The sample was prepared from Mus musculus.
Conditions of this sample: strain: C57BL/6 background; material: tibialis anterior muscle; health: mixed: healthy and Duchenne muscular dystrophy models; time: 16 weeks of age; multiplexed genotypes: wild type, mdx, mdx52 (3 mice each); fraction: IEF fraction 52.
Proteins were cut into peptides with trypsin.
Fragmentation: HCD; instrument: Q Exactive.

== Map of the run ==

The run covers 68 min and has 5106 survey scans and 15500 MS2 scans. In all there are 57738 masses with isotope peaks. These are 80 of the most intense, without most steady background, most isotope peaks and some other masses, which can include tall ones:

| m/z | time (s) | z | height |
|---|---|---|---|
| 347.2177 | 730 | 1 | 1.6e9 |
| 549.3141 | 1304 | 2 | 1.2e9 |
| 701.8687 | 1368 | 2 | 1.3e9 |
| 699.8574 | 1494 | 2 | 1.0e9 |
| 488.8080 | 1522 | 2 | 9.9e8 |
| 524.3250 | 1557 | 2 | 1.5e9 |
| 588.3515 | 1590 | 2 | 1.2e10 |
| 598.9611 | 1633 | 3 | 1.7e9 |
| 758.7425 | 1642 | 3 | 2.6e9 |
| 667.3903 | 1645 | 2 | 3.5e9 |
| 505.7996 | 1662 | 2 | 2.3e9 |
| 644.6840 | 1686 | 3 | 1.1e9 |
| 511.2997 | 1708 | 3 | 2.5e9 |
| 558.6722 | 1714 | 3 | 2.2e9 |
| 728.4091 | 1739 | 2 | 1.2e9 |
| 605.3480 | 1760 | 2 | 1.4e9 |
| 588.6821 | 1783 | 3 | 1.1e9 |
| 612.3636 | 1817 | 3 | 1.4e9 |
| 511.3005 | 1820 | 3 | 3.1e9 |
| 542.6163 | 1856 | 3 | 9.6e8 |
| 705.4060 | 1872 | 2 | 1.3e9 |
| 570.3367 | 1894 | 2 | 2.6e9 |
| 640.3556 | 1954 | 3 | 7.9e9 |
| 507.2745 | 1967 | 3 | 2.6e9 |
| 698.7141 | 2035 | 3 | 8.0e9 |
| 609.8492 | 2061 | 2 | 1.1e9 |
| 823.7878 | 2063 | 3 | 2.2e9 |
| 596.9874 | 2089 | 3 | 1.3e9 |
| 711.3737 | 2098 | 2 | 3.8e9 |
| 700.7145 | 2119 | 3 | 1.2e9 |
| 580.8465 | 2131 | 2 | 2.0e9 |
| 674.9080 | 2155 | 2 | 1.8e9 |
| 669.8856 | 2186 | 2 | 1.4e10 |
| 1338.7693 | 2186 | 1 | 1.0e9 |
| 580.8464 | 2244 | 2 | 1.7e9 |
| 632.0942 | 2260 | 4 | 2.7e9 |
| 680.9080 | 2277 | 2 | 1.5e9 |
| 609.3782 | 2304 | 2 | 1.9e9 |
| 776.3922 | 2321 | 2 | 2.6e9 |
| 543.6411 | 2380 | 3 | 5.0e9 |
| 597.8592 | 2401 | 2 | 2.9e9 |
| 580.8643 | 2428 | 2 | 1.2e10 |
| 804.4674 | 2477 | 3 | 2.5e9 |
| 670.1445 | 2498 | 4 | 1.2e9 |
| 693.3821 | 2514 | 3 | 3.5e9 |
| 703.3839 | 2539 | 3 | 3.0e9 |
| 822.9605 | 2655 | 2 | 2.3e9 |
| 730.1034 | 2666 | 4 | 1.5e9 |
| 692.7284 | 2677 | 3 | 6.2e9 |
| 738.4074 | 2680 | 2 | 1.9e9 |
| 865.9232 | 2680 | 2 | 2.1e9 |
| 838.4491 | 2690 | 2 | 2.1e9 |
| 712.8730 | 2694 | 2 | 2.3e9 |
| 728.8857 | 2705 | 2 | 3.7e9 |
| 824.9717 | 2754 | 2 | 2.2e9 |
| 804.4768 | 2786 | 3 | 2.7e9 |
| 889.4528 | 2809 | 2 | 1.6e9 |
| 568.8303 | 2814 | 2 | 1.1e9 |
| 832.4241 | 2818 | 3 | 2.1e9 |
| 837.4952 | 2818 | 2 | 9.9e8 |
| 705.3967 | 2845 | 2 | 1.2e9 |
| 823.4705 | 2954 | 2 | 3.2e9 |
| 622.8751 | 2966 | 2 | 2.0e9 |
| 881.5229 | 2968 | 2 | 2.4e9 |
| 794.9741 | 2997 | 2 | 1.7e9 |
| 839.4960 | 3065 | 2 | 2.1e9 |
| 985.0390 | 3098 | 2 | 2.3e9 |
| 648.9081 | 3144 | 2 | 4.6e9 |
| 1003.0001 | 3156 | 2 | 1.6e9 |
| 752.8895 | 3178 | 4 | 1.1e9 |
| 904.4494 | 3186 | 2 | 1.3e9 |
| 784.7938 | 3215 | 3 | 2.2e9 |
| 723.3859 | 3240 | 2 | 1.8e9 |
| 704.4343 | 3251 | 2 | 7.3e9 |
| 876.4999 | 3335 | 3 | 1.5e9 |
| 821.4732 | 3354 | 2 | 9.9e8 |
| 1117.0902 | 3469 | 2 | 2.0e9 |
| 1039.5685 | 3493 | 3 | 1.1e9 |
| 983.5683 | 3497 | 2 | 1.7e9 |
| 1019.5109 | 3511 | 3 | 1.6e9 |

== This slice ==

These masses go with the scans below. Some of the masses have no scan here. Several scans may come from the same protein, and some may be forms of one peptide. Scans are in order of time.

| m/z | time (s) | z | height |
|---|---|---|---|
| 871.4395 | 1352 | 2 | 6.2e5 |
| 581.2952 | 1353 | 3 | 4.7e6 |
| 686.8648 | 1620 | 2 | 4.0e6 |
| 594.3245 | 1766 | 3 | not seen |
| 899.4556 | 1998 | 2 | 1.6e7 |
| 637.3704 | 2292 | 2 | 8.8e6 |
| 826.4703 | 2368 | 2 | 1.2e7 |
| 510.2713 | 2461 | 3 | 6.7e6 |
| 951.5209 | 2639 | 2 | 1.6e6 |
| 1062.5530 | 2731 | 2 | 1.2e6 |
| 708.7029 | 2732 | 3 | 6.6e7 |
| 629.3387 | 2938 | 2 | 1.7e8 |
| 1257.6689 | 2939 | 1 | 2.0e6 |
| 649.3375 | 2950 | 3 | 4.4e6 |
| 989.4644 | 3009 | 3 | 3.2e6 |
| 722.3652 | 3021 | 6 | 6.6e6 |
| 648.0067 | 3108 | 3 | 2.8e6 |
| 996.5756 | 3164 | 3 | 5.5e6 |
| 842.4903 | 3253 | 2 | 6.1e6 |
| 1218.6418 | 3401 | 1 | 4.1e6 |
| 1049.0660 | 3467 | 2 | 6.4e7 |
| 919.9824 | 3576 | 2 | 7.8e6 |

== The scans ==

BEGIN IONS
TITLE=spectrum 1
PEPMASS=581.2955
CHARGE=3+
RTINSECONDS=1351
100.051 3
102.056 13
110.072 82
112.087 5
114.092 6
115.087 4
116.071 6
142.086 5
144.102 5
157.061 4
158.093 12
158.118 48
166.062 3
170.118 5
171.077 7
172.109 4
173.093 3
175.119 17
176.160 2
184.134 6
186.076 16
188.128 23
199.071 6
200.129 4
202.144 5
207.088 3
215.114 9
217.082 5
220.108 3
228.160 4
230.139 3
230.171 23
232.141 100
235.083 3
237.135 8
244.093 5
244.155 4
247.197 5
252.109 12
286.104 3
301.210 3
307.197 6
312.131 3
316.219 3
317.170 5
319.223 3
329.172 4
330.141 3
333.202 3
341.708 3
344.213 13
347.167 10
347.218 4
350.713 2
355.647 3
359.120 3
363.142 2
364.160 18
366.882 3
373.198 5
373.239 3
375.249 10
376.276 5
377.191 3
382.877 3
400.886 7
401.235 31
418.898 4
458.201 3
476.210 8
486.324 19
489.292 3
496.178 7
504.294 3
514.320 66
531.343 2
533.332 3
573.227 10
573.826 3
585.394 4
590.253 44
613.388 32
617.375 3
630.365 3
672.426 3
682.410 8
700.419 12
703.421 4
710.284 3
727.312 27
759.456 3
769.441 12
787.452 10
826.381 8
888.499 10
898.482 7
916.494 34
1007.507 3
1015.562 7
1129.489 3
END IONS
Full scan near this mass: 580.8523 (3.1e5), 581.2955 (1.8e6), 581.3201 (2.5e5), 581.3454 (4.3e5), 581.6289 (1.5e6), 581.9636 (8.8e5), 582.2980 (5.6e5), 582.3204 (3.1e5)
Peaks accounted for: 102.056 -> immonium E, 110.072 -> immonium H, 112.087 -> immonium R-NH3, 158.093 -> y1-NH3, 175.119 -> y1, 199.071 -> int(SE-H2O), 215.114 -> y2-NH3, 217.082 -> int(SE), 230.171 -> tag ion, 232.141 -> y2, 237.135 -> int(VH), 244.093 -> int(NE), 252.109 -> int(HN), 316.219 -> a1, 330.141 -> y3-NH3, 344.213 -> b1, 347.167 -> y3, 355.647 -> y6-NH3^2, 359.120 -> int(NED), 364.160 -> y6^2, 373.239 -> a2, 401.235 -> b2, 458.201 -> y4-H2O, 476.210 -> y4, 486.324 -> a3, 496.178 -> int(HNED), 514.320 -> b3, 573.227 -> y5-NH3, 585.394 -> a4, 590.253 -> y5, 613.388 -> b4, 672.426 -> a5, 682.410 -> b5-H2O, 700.419 -> b5, 710.284 -> y6-NH3, 727.312 -> y6, 759.456 -> a6, 769.441 -> b6-H2O, 787.452 -> b6, 826.381 -> y7, 888.499 -> a7, 898.482 -> b7-H2O, 916.494 -> b7, 1015.562 -> b8, 1129.489 -> y10
ID: (+229.16)-NGLVSSEVHNEDGR, 0.99
From: Transmembrane protein 106B (Tmem106b, Q80X71)

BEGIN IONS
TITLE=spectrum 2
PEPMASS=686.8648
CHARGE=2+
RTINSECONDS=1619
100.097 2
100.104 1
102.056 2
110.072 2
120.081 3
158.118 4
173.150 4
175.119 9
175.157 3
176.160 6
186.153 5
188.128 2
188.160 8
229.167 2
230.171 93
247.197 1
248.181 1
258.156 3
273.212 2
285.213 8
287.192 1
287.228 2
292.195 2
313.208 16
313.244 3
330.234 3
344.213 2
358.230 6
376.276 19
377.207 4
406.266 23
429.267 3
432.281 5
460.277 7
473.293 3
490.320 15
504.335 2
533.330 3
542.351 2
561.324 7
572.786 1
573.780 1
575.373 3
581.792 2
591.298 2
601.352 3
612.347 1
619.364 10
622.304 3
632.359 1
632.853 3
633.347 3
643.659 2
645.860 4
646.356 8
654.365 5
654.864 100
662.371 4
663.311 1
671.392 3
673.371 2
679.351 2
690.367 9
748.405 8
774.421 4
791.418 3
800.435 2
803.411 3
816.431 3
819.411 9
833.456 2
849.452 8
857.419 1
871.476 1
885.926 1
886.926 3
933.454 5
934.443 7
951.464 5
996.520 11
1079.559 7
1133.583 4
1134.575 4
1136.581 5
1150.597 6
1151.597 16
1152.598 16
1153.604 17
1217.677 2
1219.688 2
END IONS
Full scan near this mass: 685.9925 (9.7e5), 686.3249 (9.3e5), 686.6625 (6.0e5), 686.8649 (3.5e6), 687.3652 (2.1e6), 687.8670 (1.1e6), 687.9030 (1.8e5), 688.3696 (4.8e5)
Peaks accounted for: 102.056 -> immonium E, 120.081 -> immonium F, 230.171 -> tag ion, 376.276 -> y1, 377.207 -> b1, 460.277 -> b2-CH4SO, 473.293 -> y2-NH3, 490.320 -> y2, 561.324 -> b3-CH4SO, 601.352 -> y3-H2O, 619.364 -> y3, 654.864 -> precursor-CH4SO^2, 690.367 -> b4-CH4SO, 748.405 -> y4, 819.411 -> b5-CH4SO, 849.452 -> y5, 933.454 -> b6-CH4SO, 996.520 -> y6
ID: (+229.16)-M(+15.99)FTEENK(+229.16), 0.90
From: Geranylgeranyl pyrophosphate synthase (Ggps1, Q9WTN0)

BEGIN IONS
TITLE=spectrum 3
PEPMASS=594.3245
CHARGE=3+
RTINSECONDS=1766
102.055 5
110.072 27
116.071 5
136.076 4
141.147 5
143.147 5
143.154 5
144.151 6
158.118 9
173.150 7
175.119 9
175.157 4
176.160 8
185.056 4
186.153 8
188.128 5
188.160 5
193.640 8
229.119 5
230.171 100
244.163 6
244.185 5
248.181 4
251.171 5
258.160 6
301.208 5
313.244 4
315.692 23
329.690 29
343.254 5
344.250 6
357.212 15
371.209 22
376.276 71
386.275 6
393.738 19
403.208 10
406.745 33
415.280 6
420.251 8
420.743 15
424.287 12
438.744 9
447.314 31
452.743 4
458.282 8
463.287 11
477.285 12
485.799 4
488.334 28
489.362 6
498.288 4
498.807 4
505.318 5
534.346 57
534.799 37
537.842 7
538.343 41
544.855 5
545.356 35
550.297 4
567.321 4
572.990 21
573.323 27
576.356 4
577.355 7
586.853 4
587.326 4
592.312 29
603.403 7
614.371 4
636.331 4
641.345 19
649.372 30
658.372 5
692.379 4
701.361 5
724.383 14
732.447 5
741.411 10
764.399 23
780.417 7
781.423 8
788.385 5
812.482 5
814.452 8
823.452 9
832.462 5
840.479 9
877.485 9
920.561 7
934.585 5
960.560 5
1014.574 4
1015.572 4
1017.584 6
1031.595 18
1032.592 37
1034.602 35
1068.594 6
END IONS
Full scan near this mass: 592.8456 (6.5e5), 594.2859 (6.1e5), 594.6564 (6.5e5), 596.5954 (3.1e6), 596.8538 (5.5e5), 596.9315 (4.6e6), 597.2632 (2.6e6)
Peaks accounted for: 102.055 -> immonium E, 193.640 -> b1^2, 230.171 -> tag ion, 258.160 -> b2^2, 329.690 -> b3^2, 376.276 -> y1, 386.275 -> b1, 403.208 -> b4^2, 447.314 -> y2, 452.743 -> b5^2, 498.288 -> b2-NH3, 534.346 -> y3, 572.990 -> precursor-CH4SO^3, 573.323 -> precursor-CH4SO^3 isotope, 641.345 -> b3-NH3, 649.372 -> y4, 658.372 -> b3, 741.411 -> b4-CH4SO, 764.399 -> y5, 788.385 -> b4-NH3, 840.479 -> b5-CH4SO, 877.485 -> y6, 1068.594 -> b7-CH4SO
ID: (+229.16)-REE(+14.02)M(+15.99)VLDDSAK(+229.16), 0.85
From: Sarcoplasmic/endoplasmic reticulum calcium ATPase 1 (Atp2a1, Q8R429)

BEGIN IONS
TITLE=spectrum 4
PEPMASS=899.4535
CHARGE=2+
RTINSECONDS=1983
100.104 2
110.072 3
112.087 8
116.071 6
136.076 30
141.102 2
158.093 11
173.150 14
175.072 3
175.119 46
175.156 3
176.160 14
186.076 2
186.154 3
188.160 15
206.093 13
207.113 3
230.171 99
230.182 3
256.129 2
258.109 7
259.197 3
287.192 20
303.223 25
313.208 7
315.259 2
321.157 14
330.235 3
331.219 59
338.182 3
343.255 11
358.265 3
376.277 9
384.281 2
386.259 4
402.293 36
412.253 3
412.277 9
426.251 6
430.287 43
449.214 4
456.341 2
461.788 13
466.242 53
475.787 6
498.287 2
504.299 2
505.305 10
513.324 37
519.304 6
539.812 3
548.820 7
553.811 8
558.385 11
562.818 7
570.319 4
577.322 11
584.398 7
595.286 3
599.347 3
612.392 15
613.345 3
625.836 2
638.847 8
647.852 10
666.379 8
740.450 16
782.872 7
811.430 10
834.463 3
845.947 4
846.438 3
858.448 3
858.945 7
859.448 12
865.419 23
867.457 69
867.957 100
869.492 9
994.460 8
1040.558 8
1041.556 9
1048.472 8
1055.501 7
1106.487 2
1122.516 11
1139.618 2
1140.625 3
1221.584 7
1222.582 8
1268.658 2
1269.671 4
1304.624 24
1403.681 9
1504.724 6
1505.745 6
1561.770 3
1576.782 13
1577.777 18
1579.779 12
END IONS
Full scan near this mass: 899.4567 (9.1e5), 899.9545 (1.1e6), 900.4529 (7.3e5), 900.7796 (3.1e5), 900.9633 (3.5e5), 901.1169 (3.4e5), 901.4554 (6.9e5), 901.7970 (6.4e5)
Peaks accounted for: 112.087 -> immonium R-NH3, 136.076 -> immonium Y, 158.093 -> y1-NH3, 175.119 -> y1, 230.171 -> tag ion, 258.109 -> int(EGA), 303.223 -> a1, 321.157 -> y2-NH3, 331.219 -> b1, 338.182 -> y2, 402.293 -> a2, 412.277 -> b2-H2O, 430.287 -> b2, 449.214 -> y4-NH3, 466.242 -> y4, 513.324 -> b3-CH4SO, 577.322 -> b3, 595.286 -> y5, 612.392 -> b4-CH4SO, 740.450 -> b5-CH4SO, 865.419 -> y8, 867.457 -> precursor-CH4SO^2, 867.957 -> precursor-CH4SO^2 isotope, 869.492 -> b6-CH4SO, 994.460 -> y9, 1040.558 -> b8-CH4SO, 1041.556 -> b8-CH4SO isotope, 1122.516 -> y10, 1221.584 -> y11, 1222.582 -> y11 isotope, 1304.624 -> y12-CH4SO
ID: (+229.16)-TVM(+15.99)VQEGNVEGAYR, 0.99
From: Small ribosomal subunit protein bS21m (Mrps21, P58059)

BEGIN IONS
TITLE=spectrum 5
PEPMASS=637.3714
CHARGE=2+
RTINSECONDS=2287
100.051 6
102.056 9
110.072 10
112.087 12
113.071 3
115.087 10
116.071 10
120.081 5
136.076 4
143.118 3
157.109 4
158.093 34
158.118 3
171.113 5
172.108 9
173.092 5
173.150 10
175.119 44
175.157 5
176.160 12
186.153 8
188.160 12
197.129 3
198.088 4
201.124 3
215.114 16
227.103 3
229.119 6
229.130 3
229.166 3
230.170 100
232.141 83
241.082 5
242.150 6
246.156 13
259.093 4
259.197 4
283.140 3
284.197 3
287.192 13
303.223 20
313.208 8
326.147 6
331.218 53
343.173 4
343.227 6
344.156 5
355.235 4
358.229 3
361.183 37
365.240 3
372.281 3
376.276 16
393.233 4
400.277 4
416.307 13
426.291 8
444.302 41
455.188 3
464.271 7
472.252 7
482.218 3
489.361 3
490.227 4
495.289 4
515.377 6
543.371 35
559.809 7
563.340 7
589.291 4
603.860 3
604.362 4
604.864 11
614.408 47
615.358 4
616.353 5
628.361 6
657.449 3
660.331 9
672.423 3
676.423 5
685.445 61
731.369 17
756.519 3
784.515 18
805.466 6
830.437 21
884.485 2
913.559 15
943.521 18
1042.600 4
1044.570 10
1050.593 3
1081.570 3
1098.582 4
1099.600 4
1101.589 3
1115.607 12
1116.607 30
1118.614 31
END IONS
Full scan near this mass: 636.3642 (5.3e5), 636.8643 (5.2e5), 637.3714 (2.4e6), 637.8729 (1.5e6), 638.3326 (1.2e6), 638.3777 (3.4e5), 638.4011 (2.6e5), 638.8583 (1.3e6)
Peaks accounted for: 102.056 -> immonium E, 112.087 -> immonium R-NH3, 143.118 -> int(VA-CO), 157.109 -> y1-H2O, 158.093 -> y1-NH3, 171.113 -> int(VA), 175.119 -> y1, 201.124 -> int(VE-CO), 215.114 -> y2-NH3, 229.119 -> int(VE), 230.170 -> tag ion, 232.141 -> y2, 241.082 -> int(EE-H2O), 242.150 -> int(VAA), 259.093 -> int(EE), 284.197 -> int(IVA), 303.223 -> a1, 331.218 -> b1, 343.173 -> y3-H2O, 344.156 -> y3-NH3, 355.235 -> int(IVAA), 361.183 -> y3, 416.307 -> a2, 426.291 -> b2-H2O, 444.302 -> b2, 490.227 -> y4, 515.377 -> a3, 543.371 -> b3, 589.291 -> y5, 614.408 -> b4, 628.361 -> precursor-H2O^2, 657.449 -> a5, 660.331 -> y6, 685.445 -> b5, 731.369 -> y7, 756.519 -> a6, 784.515 -> b6, 830.437 -> y8, 913.559 -> b7, 943.521 -> y9, 1042.600 -> b8
ID: (+229.16)-TIVAAVEEGR, 0.99
From: Sarcoplasmic/endoplasmic reticulum calcium ATPase 1 (Atp2a1, Q8R429) (or a close relative)

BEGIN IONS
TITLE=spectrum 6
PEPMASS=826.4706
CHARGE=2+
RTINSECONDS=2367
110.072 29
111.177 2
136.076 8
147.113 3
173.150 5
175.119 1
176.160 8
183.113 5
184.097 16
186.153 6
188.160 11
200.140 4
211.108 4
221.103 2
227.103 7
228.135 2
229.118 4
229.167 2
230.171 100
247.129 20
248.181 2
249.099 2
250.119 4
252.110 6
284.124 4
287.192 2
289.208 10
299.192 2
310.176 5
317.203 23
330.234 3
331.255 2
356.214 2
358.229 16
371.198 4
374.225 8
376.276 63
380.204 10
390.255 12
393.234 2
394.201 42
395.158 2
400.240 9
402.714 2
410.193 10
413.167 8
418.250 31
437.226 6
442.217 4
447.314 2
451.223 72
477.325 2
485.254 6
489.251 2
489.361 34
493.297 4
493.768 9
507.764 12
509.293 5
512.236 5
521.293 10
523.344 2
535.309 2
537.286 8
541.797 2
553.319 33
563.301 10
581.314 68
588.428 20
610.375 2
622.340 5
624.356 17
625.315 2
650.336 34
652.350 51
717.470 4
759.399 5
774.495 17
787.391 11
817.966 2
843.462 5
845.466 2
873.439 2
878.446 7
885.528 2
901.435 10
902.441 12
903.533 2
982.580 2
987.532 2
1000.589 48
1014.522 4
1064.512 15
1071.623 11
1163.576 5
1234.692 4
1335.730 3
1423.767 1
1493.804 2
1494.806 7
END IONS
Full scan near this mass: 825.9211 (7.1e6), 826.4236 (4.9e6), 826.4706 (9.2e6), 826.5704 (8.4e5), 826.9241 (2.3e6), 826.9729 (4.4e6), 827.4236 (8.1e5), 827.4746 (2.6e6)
Peaks accounted for: 136.076 -> immonium Y, 211.108 -> int(EV-H2O), 227.103 -> int(PE), 229.118 -> int(EV), 230.171 -> tag ion, 284.124 -> int(PEG), 289.208 -> a1, 317.203 -> b1, 376.276 -> y1, 390.255 -> a2, 400.240 -> b2-H2O, 413.167 -> int(PEGE), 418.250 -> b2, 489.361 -> y2, 512.236 -> int(PEGEV), 553.319 -> a3, 563.301 -> b3-H2O, 581.314 -> b3, 588.428 -> y3, 624.356 -> a4, 625.315 -> int(PEGEVL), 652.350 -> b4, 717.470 -> y4, 774.495 -> y5, 878.446 -> b6, 885.528 -> y6-H2O, 903.533 -> y6, 982.580 -> y7-H2O, 1000.589 -> y7, 1064.512 -> b8, 1071.623 -> y8, 1163.576 -> b9, 1234.692 -> y9, 1335.730 -> y10
ID: (+229.16)-STYAPEGEVLK(+229.16), 0.99
From: Sarcoplasmic/endoplasmic reticulum calcium ATPase 1 (Atp2a1, Q8R429)

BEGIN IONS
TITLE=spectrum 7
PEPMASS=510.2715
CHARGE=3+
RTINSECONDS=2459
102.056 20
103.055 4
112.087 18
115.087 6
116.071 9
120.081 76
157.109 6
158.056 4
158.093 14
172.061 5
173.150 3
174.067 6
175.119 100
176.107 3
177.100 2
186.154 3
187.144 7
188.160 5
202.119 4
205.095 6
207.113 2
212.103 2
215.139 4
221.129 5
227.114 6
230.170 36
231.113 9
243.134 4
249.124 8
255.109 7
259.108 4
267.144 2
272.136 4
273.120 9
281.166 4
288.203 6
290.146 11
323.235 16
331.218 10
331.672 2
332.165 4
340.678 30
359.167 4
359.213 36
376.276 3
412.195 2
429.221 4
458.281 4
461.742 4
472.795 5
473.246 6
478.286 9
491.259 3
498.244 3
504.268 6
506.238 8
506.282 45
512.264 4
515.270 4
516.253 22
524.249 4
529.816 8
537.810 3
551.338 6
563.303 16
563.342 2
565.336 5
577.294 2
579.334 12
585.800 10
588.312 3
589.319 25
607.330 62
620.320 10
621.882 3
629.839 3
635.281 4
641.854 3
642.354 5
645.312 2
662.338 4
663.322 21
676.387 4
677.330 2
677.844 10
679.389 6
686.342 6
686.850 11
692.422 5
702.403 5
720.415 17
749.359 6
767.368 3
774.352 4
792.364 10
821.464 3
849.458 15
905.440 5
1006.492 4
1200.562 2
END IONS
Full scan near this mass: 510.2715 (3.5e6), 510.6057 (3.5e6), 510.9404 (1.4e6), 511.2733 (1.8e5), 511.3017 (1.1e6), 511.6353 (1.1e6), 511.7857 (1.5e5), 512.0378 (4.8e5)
Peaks accounted for: 102.056 -> immonium E, 112.087 -> immonium R-NH3, 120.081 -> immonium F, 157.109 -> y1-H2O, 158.093 -> y1-NH3, 175.119 -> y1, 187.144 -> int(TL-CO), 215.139 -> int(TL), 221.129 -> int(FT-CO), 230.170 -> tag ion, 231.113 -> int(FT-H2O), 243.134 -> int(LE), 249.124 -> int(FT), 267.144 -> y4^2, 272.136 -> y2-H2O, 273.120 -> y2-NH3, 290.146 -> y2, 331.218 -> a1, 331.672 -> y5-H2O^2, 332.165 -> y5-NH3^2, 340.678 -> y5^2, 359.167 -> int(SRD), 359.213 -> b1, 429.221 -> y3-NH3, 461.742 -> y7^2, 478.286 -> a2, 504.268 -> precursor-H2O^3, 506.238 -> int(FSRD), 506.282 -> b2, 512.264 -> y8^2, 515.270 -> y4-H2O, 516.253 -> y4-NH3, 579.334 -> a3, 585.800 -> y9^2, 589.319 -> b3-H2O, 607.330 -> b3, 662.338 -> y5-H2O, 663.322 -> y5-NH3, 677.844 -> b9^2, 692.422 -> a4, 702.403 -> b4-H2O, 720.415 -> b4, 792.364 -> y6-NH3, 821.464 -> a5, 849.458 -> b5, 905.440 -> y7-NH3, 1006.492 -> y8-NH3
ID: (+229.16)-EFTLEFSRDR, 0.99
From: Sarcoplasmic/endoplasmic reticulum calcium ATPase 1 (Atp2a1, Q8R429) (or a close relative)

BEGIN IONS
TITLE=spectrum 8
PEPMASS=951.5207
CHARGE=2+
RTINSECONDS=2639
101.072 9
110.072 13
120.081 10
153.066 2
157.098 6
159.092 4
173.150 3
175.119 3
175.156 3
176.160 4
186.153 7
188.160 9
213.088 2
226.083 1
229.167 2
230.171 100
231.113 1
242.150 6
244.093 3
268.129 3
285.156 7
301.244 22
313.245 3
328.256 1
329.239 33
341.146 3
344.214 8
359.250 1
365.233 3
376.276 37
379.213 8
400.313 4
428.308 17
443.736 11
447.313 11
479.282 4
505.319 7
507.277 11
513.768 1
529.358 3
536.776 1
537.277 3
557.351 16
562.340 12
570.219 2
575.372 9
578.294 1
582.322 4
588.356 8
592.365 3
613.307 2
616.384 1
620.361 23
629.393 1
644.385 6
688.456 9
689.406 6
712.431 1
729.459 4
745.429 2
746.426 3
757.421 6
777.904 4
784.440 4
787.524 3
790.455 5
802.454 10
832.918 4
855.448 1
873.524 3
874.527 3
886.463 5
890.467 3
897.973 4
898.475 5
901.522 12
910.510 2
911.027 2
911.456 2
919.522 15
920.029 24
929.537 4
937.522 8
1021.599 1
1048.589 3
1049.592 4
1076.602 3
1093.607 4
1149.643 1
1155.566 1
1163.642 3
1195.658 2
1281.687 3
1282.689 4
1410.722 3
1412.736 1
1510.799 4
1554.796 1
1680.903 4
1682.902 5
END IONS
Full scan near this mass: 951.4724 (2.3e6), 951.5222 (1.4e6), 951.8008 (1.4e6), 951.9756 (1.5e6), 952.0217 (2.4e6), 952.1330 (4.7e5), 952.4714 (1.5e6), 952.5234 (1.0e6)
Peaks accounted for: 120.081 -> immonium F, 230.171 -> tag ion, 301.244 -> a1, 329.239 -> b1, 359.250 -> y1-NH3, 376.276 -> y1, 400.313 -> a2, 428.308 -> b2, 505.319 -> y2, 529.358 -> a3, 557.351 -> b3, 588.356 -> y3-CH4SO, 616.384 -> a4, 644.385 -> b4, 689.406 -> y4-CH4SO, 745.429 -> b5, 784.440 -> b6-H2O, 790.455 -> y5-CH4SO, 802.454 -> b6, 873.524 -> a7, 874.527 -> a7 isotope, 901.522 -> b7, 919.522 -> precursor-CH4SO^2, 920.029 -> precursor-CH4SO^2 isotope, 937.522 -> y6-CH4SO, 1048.589 -> b8, 1049.592 -> b8 isotope, 1093.607 -> y8-CH4SO, 1149.643 -> b9, 1281.687 -> y10-CH4SO, 1282.689 -> y10-CH4SO isotope
ID: (+229.16)-VVESTGVFTTM(+15.99)EK(+229.16), 0.99
From: Glyceraldehyde-3-phosphate dehydrogenase (Gapdh, P16858)

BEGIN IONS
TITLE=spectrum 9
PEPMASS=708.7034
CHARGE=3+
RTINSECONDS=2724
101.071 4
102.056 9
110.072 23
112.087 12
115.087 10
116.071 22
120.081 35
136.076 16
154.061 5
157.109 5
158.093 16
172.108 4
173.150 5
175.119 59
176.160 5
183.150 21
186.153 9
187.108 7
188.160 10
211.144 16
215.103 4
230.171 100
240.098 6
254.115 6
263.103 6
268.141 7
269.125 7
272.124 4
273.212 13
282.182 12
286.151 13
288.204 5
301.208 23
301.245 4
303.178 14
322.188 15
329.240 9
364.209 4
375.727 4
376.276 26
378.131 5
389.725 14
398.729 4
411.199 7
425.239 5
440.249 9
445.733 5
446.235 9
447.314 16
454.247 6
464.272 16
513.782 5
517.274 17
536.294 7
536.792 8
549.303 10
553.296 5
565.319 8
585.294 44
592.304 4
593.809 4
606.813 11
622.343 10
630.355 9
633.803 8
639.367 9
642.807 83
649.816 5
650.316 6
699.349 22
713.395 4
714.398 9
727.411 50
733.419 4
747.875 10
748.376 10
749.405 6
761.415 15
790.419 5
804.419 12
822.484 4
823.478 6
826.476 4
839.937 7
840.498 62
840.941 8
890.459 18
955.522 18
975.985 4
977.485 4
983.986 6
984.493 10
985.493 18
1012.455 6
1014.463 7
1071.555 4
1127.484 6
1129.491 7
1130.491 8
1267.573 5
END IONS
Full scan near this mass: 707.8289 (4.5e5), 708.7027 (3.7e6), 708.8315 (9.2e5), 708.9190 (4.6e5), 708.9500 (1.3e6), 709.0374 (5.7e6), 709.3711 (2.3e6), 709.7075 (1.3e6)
Peaks accounted for: 101.071 -> immonium Q, 102.056 -> immonium E, 112.087 -> immonium R-NH3, 120.081 -> immonium F, 136.076 -> immonium Y, 157.109 -> y1-H2O, 158.093 -> y1-NH3, 175.119 -> y1, 183.150 -> int(LP-CO), 187.108 -> int(AE(+14.02)-CO), 211.144 -> int(LP), 215.103 -> int(AE(+14.02)), 230.171 -> tag ion, 254.115 -> int(E(+14.02)Q-H2O), 263.103 -> int(FD), 272.124 -> int(E(+14.02)Q), 273.212 -> a1, 282.182 -> int(PLA), 286.151 -> y2-NH3, 301.208 -> b1, 303.178 -> y2, 364.209 -> y6^2, 378.131 -> int(FDD), 389.725 -> b5^2, 425.239 -> int(PLAE(+14.02)), 445.733 -> b6-NH3^2, 446.235 -> y3, 454.247 -> b6^2, 464.272 -> b2, 517.274 -> y4, 553.296 -> int(PLAE(+14.02)Q), 565.319 -> b3, 585.294 -> b8^2, 622.343 -> b4, 630.355 -> y5, 633.803 -> b9-H2O^2, 642.807 -> b9^2, 699.349 -> b10^2, 727.411 -> y6, 747.875 -> b11^2, 748.376 -> b11^2 isotope, 761.415 -> b5-NH3, 804.419 -> b12^2, 822.484 -> y7-H2O, 839.937 -> b13^2, 840.498 -> y7, 890.459 -> b6-NH3, 955.522 -> y8, 1267.573 -> b9-NH3
ID: (+229.16)-AYTGREFDDLPLAE(+14.02)QR, 0.90
From: Sarcoplasmic/endoplasmic reticulum calcium ATPase 1 (Atp2a1, Q8R429)

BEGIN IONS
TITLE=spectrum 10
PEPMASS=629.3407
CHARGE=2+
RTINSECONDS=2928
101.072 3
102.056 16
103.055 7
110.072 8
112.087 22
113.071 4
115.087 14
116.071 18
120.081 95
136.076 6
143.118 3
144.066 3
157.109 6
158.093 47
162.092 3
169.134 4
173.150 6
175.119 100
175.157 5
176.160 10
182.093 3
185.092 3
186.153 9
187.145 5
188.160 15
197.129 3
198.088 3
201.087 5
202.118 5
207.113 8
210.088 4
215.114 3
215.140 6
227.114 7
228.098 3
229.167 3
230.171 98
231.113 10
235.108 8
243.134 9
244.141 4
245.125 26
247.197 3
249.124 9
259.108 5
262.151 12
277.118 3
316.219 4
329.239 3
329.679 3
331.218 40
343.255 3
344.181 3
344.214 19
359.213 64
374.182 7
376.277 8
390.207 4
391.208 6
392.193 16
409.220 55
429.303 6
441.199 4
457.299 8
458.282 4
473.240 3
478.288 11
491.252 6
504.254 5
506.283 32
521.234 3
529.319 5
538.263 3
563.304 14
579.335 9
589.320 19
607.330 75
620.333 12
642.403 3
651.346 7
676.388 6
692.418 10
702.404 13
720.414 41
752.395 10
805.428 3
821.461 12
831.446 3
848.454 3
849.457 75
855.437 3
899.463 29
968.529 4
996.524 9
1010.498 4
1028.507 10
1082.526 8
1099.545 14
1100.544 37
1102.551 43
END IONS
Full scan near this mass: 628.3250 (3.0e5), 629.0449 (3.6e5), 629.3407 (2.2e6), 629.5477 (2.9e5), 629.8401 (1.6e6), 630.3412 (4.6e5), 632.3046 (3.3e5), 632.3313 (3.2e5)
Relative to scan 7, this peptide measures about 271.13 Da lighter. Shared peaks include that scan's b1, b2, b3, b4, b5 and y1.
Peaks accounted for: 102.056 -> immonium E, 112.087 -> immonium R-NH3, 120.081 -> immonium F, 157.109 -> y1-H2O, 158.093 -> y1-NH3, 175.119 -> y1, 187.145 -> int(TL-CO), 197.129 -> int(TL-H2O), 207.113 -> int(FS-CO), 215.140 -> int(TL), 230.171 -> tag ion, 231.113 -> int(FT-H2O), 235.108 -> int(FS), 243.134 -> int(LE), 244.141 -> y2-H2O, 245.125 -> y2-NH3, 249.124 -> int(FT), 259.108 -> int(EF-H2O), 262.151 -> y2, 277.118 -> int(EF), 331.218 -> a1, 344.181 -> int(TLE), 359.213 -> b1, 391.208 -> y3-H2O, 392.193 -> y3-NH3, 409.220 -> y3, 478.288 -> a2, 491.252 -> int(FTLE), 506.283 -> b2, 521.234 -> y4-NH3, 538.263 -> y4, 579.335 -> a3, 589.320 -> b3-H2O, 607.330 -> b3, 620.333 -> precursor-H2O^2, 651.346 -> y5, 692.418 -> a4, 702.404 -> b4-H2O, 720.414 -> b4, 752.395 -> y6, 821.461 -> a5, 831.446 -> b5-H2O, 849.457 -> b5, 899.463 -> y7, 968.529 -> a6, 996.524 -> b6
ID: (+229.16)-EFTLEFSR, 0.99
From: Sarcoplasmic/endoplasmic reticulum calcium ATPase 1 (Atp2a1, Q8R429) (or a close relative)

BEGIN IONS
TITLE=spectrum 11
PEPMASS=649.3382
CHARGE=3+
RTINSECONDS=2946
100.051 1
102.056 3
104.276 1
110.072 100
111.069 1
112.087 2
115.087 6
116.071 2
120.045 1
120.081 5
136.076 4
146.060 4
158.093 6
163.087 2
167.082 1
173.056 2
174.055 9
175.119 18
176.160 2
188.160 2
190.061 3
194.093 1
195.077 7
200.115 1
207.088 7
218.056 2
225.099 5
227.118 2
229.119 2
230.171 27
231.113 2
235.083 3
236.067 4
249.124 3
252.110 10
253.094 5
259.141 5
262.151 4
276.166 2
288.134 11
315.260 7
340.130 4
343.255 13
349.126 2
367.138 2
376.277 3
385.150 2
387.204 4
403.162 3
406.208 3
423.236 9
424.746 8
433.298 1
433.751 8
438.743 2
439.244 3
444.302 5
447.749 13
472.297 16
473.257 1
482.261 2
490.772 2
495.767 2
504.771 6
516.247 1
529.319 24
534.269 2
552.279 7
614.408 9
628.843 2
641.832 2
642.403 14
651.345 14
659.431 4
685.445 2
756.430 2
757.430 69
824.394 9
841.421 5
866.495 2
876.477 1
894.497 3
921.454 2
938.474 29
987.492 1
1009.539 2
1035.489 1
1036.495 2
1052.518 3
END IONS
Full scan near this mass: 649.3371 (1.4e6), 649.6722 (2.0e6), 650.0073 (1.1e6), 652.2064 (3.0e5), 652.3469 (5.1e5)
Peaks accounted for: 102.056 -> immonium E, 110.072 -> immonium H, 112.087 -> immonium R-NH3, 120.081 -> immonium F, 158.093 -> y1-NH3, 175.119 -> y1, 225.099 -> int(DH-CO), 229.119 -> int(ID), 230.171 -> tag ion, 231.113 -> int(FT-H2O), 249.124 -> int(FT), 252.110 -> int(HN), 253.094 -> int(DH), 259.141 -> y2-NH3, 276.166 -> y2, 288.134 -> int(PW(+3.99)), 315.260 -> a1, 343.255 -> b1, 367.138 -> int(DHN), 387.204 -> int(PW(+3.99)V), 406.208 -> y3-NH3, 423.236 -> y3, 438.743 -> b6-H2O^2, 439.244 -> b6-H2O^2 isotope, 444.302 -> a2, 447.749 -> b6^2, 472.297 -> b2, 495.767 -> b7-H2O^2, 504.771 -> b7^2, 516.247 -> int(PW(+3.99)VE), 529.319 -> b3, 534.269 -> y4-H2O, 552.279 -> y4, 614.408 -> a4, 642.403 -> b4, 651.345 -> y5, 757.430 -> b5, 824.394 -> y6-NH3, 841.421 -> y6, 866.495 -> a6, 876.477 -> b6-H2O, 894.497 -> b6, 921.454 -> y7-NH3, 938.474 -> y7, 1035.489 -> y8-NH3, 1052.518 -> y8
ID: (+229.16)-LEGIDHNPW(+3.99)VEFTR, 0.90
From: Kynurenine--oxoglutarate transaminase 1 (Kyat1, Q8BTY1)

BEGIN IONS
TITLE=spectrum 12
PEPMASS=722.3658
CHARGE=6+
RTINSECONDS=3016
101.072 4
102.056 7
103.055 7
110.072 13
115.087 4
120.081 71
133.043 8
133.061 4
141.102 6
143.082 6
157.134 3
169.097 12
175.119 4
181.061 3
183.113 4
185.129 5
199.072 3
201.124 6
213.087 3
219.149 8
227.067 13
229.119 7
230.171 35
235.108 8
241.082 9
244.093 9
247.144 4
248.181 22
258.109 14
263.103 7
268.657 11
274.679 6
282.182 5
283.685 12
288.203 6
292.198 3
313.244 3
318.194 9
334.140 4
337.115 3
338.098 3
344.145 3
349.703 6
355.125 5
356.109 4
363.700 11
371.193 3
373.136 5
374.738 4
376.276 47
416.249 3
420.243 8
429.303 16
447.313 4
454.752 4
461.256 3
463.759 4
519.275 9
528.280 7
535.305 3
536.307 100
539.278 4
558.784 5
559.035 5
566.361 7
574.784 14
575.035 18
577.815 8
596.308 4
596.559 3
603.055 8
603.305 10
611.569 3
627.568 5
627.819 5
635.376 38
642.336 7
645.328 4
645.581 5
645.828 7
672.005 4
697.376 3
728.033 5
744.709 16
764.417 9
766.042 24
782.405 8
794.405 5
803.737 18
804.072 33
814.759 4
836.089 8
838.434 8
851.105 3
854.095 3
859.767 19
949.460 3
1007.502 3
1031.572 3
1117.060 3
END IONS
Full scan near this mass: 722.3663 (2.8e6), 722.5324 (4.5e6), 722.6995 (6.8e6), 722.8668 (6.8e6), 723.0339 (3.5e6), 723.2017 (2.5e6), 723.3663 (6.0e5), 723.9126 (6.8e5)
Peaks accounted for: -
ID: unidentified

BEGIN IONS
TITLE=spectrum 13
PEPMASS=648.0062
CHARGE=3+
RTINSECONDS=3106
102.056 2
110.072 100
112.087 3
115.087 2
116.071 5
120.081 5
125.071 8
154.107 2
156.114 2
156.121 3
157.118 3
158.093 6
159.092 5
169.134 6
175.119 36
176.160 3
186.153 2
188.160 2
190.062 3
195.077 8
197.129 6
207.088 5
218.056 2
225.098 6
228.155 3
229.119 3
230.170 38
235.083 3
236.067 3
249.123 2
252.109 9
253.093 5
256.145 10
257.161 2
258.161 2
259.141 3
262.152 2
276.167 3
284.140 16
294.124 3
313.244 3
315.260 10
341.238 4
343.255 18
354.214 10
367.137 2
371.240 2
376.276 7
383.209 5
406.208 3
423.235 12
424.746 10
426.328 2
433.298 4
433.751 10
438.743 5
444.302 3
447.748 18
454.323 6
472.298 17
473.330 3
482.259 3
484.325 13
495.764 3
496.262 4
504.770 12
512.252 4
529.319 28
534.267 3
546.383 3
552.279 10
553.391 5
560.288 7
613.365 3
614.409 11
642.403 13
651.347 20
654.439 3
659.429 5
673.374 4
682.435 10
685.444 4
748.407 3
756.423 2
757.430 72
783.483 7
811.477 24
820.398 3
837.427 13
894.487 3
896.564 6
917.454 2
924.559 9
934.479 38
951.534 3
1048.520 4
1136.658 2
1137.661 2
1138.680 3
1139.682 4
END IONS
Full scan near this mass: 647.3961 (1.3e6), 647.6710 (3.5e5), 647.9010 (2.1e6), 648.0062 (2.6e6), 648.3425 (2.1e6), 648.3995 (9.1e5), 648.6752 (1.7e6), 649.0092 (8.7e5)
Relative to scan 11, this peptide measures about 4.00 Da lighter. Shared peaks include scan 11's b6, b6^2, b7^2, y1, y2, y3, y4 and y5. Shifted by that mass: scan 11's y6 to 837.427, y7 to 934.479, y8 to 1048.520.
Peaks accounted for: 102.056 -> immonium E, 110.072 -> immonium H, 112.087 -> immonium R-NH3, 120.081 -> immonium F, 158.093 -> y1-NH3, 159.092 -> immonium W, 175.119 -> y1, 225.098 -> int(DH-CO), 229.119 -> int(ID), 230.170 -> tag ion, 249.123 -> int(FT), 252.109 -> int(HN), 253.093 -> int(DH), 256.145 -> int(PW-CO), 259.141 -> y2-NH3, 276.167 -> y2, 284.140 -> int(PW), 315.260 -> a1, 343.255 -> b1, 367.137 -> int(DHN), 383.209 -> int(PWV), 406.208 -> y3-NH3, 423.235 -> y3, 438.743 -> b6-H2O^2, 444.302 -> a2, 447.748 -> b6^2, 472.298 -> b2, 495.764 -> b7-H2O^2, 504.770 -> b7^2, 512.252 -> int(PWVE), 529.319 -> b3, 534.267 -> y4-H2O, 552.279 -> y4, 614.409 -> a4, 642.403 -> b4, 651.347 -> y5, 757.430 -> b5, 820.398 -> y6-NH3, 837.427 -> y6, 894.487 -> b6, 917.454 -> y7-NH3, 934.479 -> y7, 1048.520 -> y8
ID: (+229.16)-LEGIDHNPWVEFTR, 0.99
From: Kynurenine--oxoglutarate transaminase 1 (Kyat1, Q8BTY1)

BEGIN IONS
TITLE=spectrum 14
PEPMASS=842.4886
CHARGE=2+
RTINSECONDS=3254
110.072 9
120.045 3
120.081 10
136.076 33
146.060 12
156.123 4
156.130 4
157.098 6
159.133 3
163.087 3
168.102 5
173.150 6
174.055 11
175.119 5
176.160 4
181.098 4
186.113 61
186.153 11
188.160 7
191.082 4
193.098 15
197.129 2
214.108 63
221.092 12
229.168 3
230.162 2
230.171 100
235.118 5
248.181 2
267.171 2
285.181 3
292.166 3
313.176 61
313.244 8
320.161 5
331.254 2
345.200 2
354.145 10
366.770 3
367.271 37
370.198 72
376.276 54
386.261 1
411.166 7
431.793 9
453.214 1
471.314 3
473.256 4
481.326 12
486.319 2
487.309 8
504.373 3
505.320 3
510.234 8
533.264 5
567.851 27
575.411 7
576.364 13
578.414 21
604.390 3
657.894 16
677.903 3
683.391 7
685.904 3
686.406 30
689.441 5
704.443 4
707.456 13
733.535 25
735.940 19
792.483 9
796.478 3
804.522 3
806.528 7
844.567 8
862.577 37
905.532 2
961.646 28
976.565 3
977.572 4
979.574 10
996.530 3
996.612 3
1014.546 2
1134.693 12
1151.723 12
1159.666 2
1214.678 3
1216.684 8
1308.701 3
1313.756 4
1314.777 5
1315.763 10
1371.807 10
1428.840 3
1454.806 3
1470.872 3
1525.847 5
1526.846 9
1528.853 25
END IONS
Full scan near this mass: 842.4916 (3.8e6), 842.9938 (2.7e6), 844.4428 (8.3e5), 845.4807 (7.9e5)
Peaks accounted for: -
ID: no peptide assigned

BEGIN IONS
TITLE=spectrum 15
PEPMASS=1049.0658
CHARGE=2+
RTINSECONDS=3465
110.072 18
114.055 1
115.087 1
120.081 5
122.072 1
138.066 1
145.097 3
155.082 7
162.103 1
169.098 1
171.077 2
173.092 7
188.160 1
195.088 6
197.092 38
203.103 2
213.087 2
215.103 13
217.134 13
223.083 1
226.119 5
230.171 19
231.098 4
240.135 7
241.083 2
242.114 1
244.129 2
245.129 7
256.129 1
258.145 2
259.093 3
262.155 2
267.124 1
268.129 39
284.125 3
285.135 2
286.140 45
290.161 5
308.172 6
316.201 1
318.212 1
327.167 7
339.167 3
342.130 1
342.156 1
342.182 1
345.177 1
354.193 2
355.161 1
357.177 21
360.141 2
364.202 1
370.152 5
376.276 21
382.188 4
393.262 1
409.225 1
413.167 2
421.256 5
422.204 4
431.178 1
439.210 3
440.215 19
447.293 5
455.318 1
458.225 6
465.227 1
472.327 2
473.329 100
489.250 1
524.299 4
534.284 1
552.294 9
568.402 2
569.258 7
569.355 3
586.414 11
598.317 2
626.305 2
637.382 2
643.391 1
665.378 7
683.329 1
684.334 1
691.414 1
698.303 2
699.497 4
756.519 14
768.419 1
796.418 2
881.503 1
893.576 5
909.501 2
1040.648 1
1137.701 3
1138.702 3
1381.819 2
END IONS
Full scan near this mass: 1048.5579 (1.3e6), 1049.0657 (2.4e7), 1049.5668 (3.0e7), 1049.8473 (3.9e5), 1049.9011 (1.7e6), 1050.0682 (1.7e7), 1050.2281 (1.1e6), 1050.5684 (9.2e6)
Peaks accounted for: 110.072 -> immonium H, 114.055 -> b1, 120.081 -> immonium F, 145.097 -> int(TA-CO), 155.082 -> int(TA-H2O), 173.092 -> int(TA), 195.088 -> int(HG), 197.092 -> b2-H2O, 203.103 -> int(TE-CO), 213.087 -> int(TE-H2O), 215.103 -> b2, 217.134 -> int(PF-CO), 226.119 -> int(TAA-H2O), 230.171 -> tag ion, 231.098 -> int(TE), 241.083 -> int(EE-H2O), 244.129 -> int(TAA), 245.129 -> int(PF), 258.145 -> a3, 259.093 -> int(EE), 268.129 -> b3-H2O, 285.135 -> int(FH), 286.140 -> b3, 308.172 -> int(HGL), 339.167 -> b4-H2O, 342.130 -> int(TEE-H2O), 342.156 -> int(FHG), 342.182 -> int(PFP), 345.177 -> int(TAAT), 357.177 -> b4, 360.141 -> int(TEE), 376.276 -> y1, 382.188 -> int(PFH), 421.256 -> int(HGLL), 431.178 -> int(ATEE), 439.210 -> int(PFHG), 440.215 -> b5-H2O, 455.318 -> y2-H2O, 458.225 -> b5, 473.329 -> y2, 489.250 -> int(PFPF), 552.294 -> int(PFHGL), 568.402 -> y3-H2O, 569.258 -> b6-H2O, 569.355 -> y8^2, 586.414 -> y3, 626.305 -> int(PFPFH), 665.378 -> int(PFHGLL), 683.329 -> int(PFPFHG), 691.414 -> y10^2, 698.303 -> b7-H2O, 699.497 -> y4, 756.519 -> y5, 893.576 -> y6, 1040.648 -> y7, 1137.701 -> y8, 1138.702 -> y8 isotope, 1381.819 -> y10
ID: (+42.01)-ATAATEEPFPFHGLLPK(+229.16), 0.99
From: Tripeptidyl-peptidase 2 (Tpp2, Q64514)

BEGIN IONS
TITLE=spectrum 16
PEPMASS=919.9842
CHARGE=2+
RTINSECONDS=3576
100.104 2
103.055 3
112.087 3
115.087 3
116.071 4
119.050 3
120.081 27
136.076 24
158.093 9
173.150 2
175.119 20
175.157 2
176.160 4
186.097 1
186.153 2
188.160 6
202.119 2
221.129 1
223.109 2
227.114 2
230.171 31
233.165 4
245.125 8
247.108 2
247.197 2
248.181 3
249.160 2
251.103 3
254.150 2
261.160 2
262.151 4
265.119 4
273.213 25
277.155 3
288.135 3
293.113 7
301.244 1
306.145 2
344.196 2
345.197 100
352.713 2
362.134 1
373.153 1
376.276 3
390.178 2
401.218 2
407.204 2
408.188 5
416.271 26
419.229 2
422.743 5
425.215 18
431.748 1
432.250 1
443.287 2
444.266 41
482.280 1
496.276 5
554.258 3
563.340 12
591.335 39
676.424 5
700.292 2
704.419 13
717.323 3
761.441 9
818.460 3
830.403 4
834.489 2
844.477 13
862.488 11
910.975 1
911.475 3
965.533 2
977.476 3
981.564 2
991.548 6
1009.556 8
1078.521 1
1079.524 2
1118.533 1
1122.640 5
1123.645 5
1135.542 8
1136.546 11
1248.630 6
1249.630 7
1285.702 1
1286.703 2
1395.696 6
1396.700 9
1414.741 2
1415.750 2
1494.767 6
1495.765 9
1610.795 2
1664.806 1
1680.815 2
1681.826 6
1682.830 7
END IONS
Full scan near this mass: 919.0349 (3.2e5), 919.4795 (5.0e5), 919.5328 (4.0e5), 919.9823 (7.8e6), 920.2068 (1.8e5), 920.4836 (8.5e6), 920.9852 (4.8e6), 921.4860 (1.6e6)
Peaks accounted for: 112.087 -> immonium R-NH3, 120.081 -> immonium F, 136.076 -> immonium Y, 158.093 -> y1-NH3, 175.119 -> y1, 223.109 -> int(YS-CO), 230.171 -> tag ion, 233.165 -> int(FL-CO), 245.125 -> y2-NH3, 249.160 -> int(LY-CO), 251.103 -> int(YS), 261.160 -> int(FL), 262.151 -> y2, 265.119 -> int(YE-CO), 277.155 -> int(LY), 288.135 -> int(GTF-H2O), 293.113 -> int(YE), 306.145 -> int(GTF), 345.197 -> b1, 407.204 -> y3-H2O, 408.188 -> y3-NH3, 416.271 -> a2, 419.229 -> int(FLGT), 425.215 -> y3, 444.266 -> b2, 554.258 -> y4, 563.340 -> a3, 591.335 -> b3, 676.424 -> a4, 700.292 -> y5-NH3, 704.419 -> b4, 717.323 -> y5, 761.441 -> b5, 830.403 -> y6, 834.489 -> a6, 844.477 -> b6-H2O, 862.488 -> b6, 910.975 -> precursor-H2O^2, 911.475 -> precursor-NH3^2, 977.476 -> y7, 981.564 -> a7, 991.548 -> b7-H2O, 1009.556 -> b7, 1078.521 -> y8, 1079.524 -> y8 isotope, 1122.640 -> b8, 1123.645 -> b8 isotope, 1135.542 -> y9, 1136.546 -> y9 isotope, 1248.630 -> y10, 1249.630 -> y10 isotope, 1285.702 -> b9, 1286.703 -> b9 isotope, 1395.696 -> y11, 1396.700 -> y11 isotope, 1414.741 -> b10, 1415.750 -> b10 isotope, 1494.767 -> y12, 1495.765 -> y12 isotope
ID: (+229.16)-DVFLGTFLYEYSR, 0.99
From: Albumin (Alb, P07724)

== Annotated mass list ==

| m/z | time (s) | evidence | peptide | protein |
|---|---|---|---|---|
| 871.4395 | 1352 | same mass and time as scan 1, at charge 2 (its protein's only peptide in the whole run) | (+229.16)-NGLVSSEVHNEDGR | Tmem106b (rests on one peptide) |
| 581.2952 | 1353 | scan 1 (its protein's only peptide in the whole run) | (+229.16)-NGLVSSEVHNEDGR | Tmem106b (rests on one peptide) |
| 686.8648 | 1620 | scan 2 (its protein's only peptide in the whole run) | (+229.16)-M(+15.99)FTEENK(+229.16) | Ggps1 (rests on one peptide) |
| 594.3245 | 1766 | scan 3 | (+229.16)-REE(+14.02)M(+15.99)VLDDSAK(+229.16) | Atp2a1 |
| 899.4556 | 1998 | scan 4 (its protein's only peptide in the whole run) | (+229.16)-TVM(+15.99)VQEGNVEGAYR | Mrps21 (rests on one peptide) |
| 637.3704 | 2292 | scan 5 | (+229.16)-TIVAAVEEGR | Atp2a1 (or a close relative) |
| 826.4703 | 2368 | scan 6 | (+229.16)-STYAPEGEVLK(+229.16) | Atp2a1 |
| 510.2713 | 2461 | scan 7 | (+229.16)-EFTLEFSRDR | Atp2a1 (or a close relative) |
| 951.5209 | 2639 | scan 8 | (+229.16)-VVESTGVFTTM(+15.99)EK(+229.16) | Gapdh |
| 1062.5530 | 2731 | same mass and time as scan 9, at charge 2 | (+229.16)-AYTGREFDDLPLAE(+14.02)QR | Atp2a1 |
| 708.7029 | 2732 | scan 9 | (+229.16)-AYTGREFDDLPLAE(+14.02)QR | Atp2a1 |
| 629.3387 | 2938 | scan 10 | (+229.16)-EFTLEFSR | Atp2a1 (or a close relative) |
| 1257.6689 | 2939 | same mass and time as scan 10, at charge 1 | (+229.16)-EFTLEFSR | Atp2a1 (or a close relative) |
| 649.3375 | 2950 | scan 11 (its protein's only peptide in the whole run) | (+229.16)-LEGIDHNPW(+3.99)VEFTR | Kyat1 (rests on one peptide) |
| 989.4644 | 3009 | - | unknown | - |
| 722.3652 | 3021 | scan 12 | unknown | - |
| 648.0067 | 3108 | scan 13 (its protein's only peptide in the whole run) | (+229.16)-LEGIDHNPWVEFTR | Kyat1 (rests on one peptide) |
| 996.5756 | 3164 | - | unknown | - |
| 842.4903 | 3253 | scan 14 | unknown | - |
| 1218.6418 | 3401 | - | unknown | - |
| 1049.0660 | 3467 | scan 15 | (+42.01)-ATAATEEPFPFHGLLPK(+229.16) | Tpp2 |
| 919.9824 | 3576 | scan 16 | (+229.16)-DVFLGTFLYEYSR | Alb |

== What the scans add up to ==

- Scans 3, 5, 6, 7, 9 and 10: 6 peptides of Sarcoplasmic/endoplasmic reticulum calcium ATPase 1 (Atp2a1, Q8R429). These scans cover residues 387-397, 482-491, 573-583, 652-667 and 742-751 of its 994 residues. 3 of the peptides could also come from a close relative.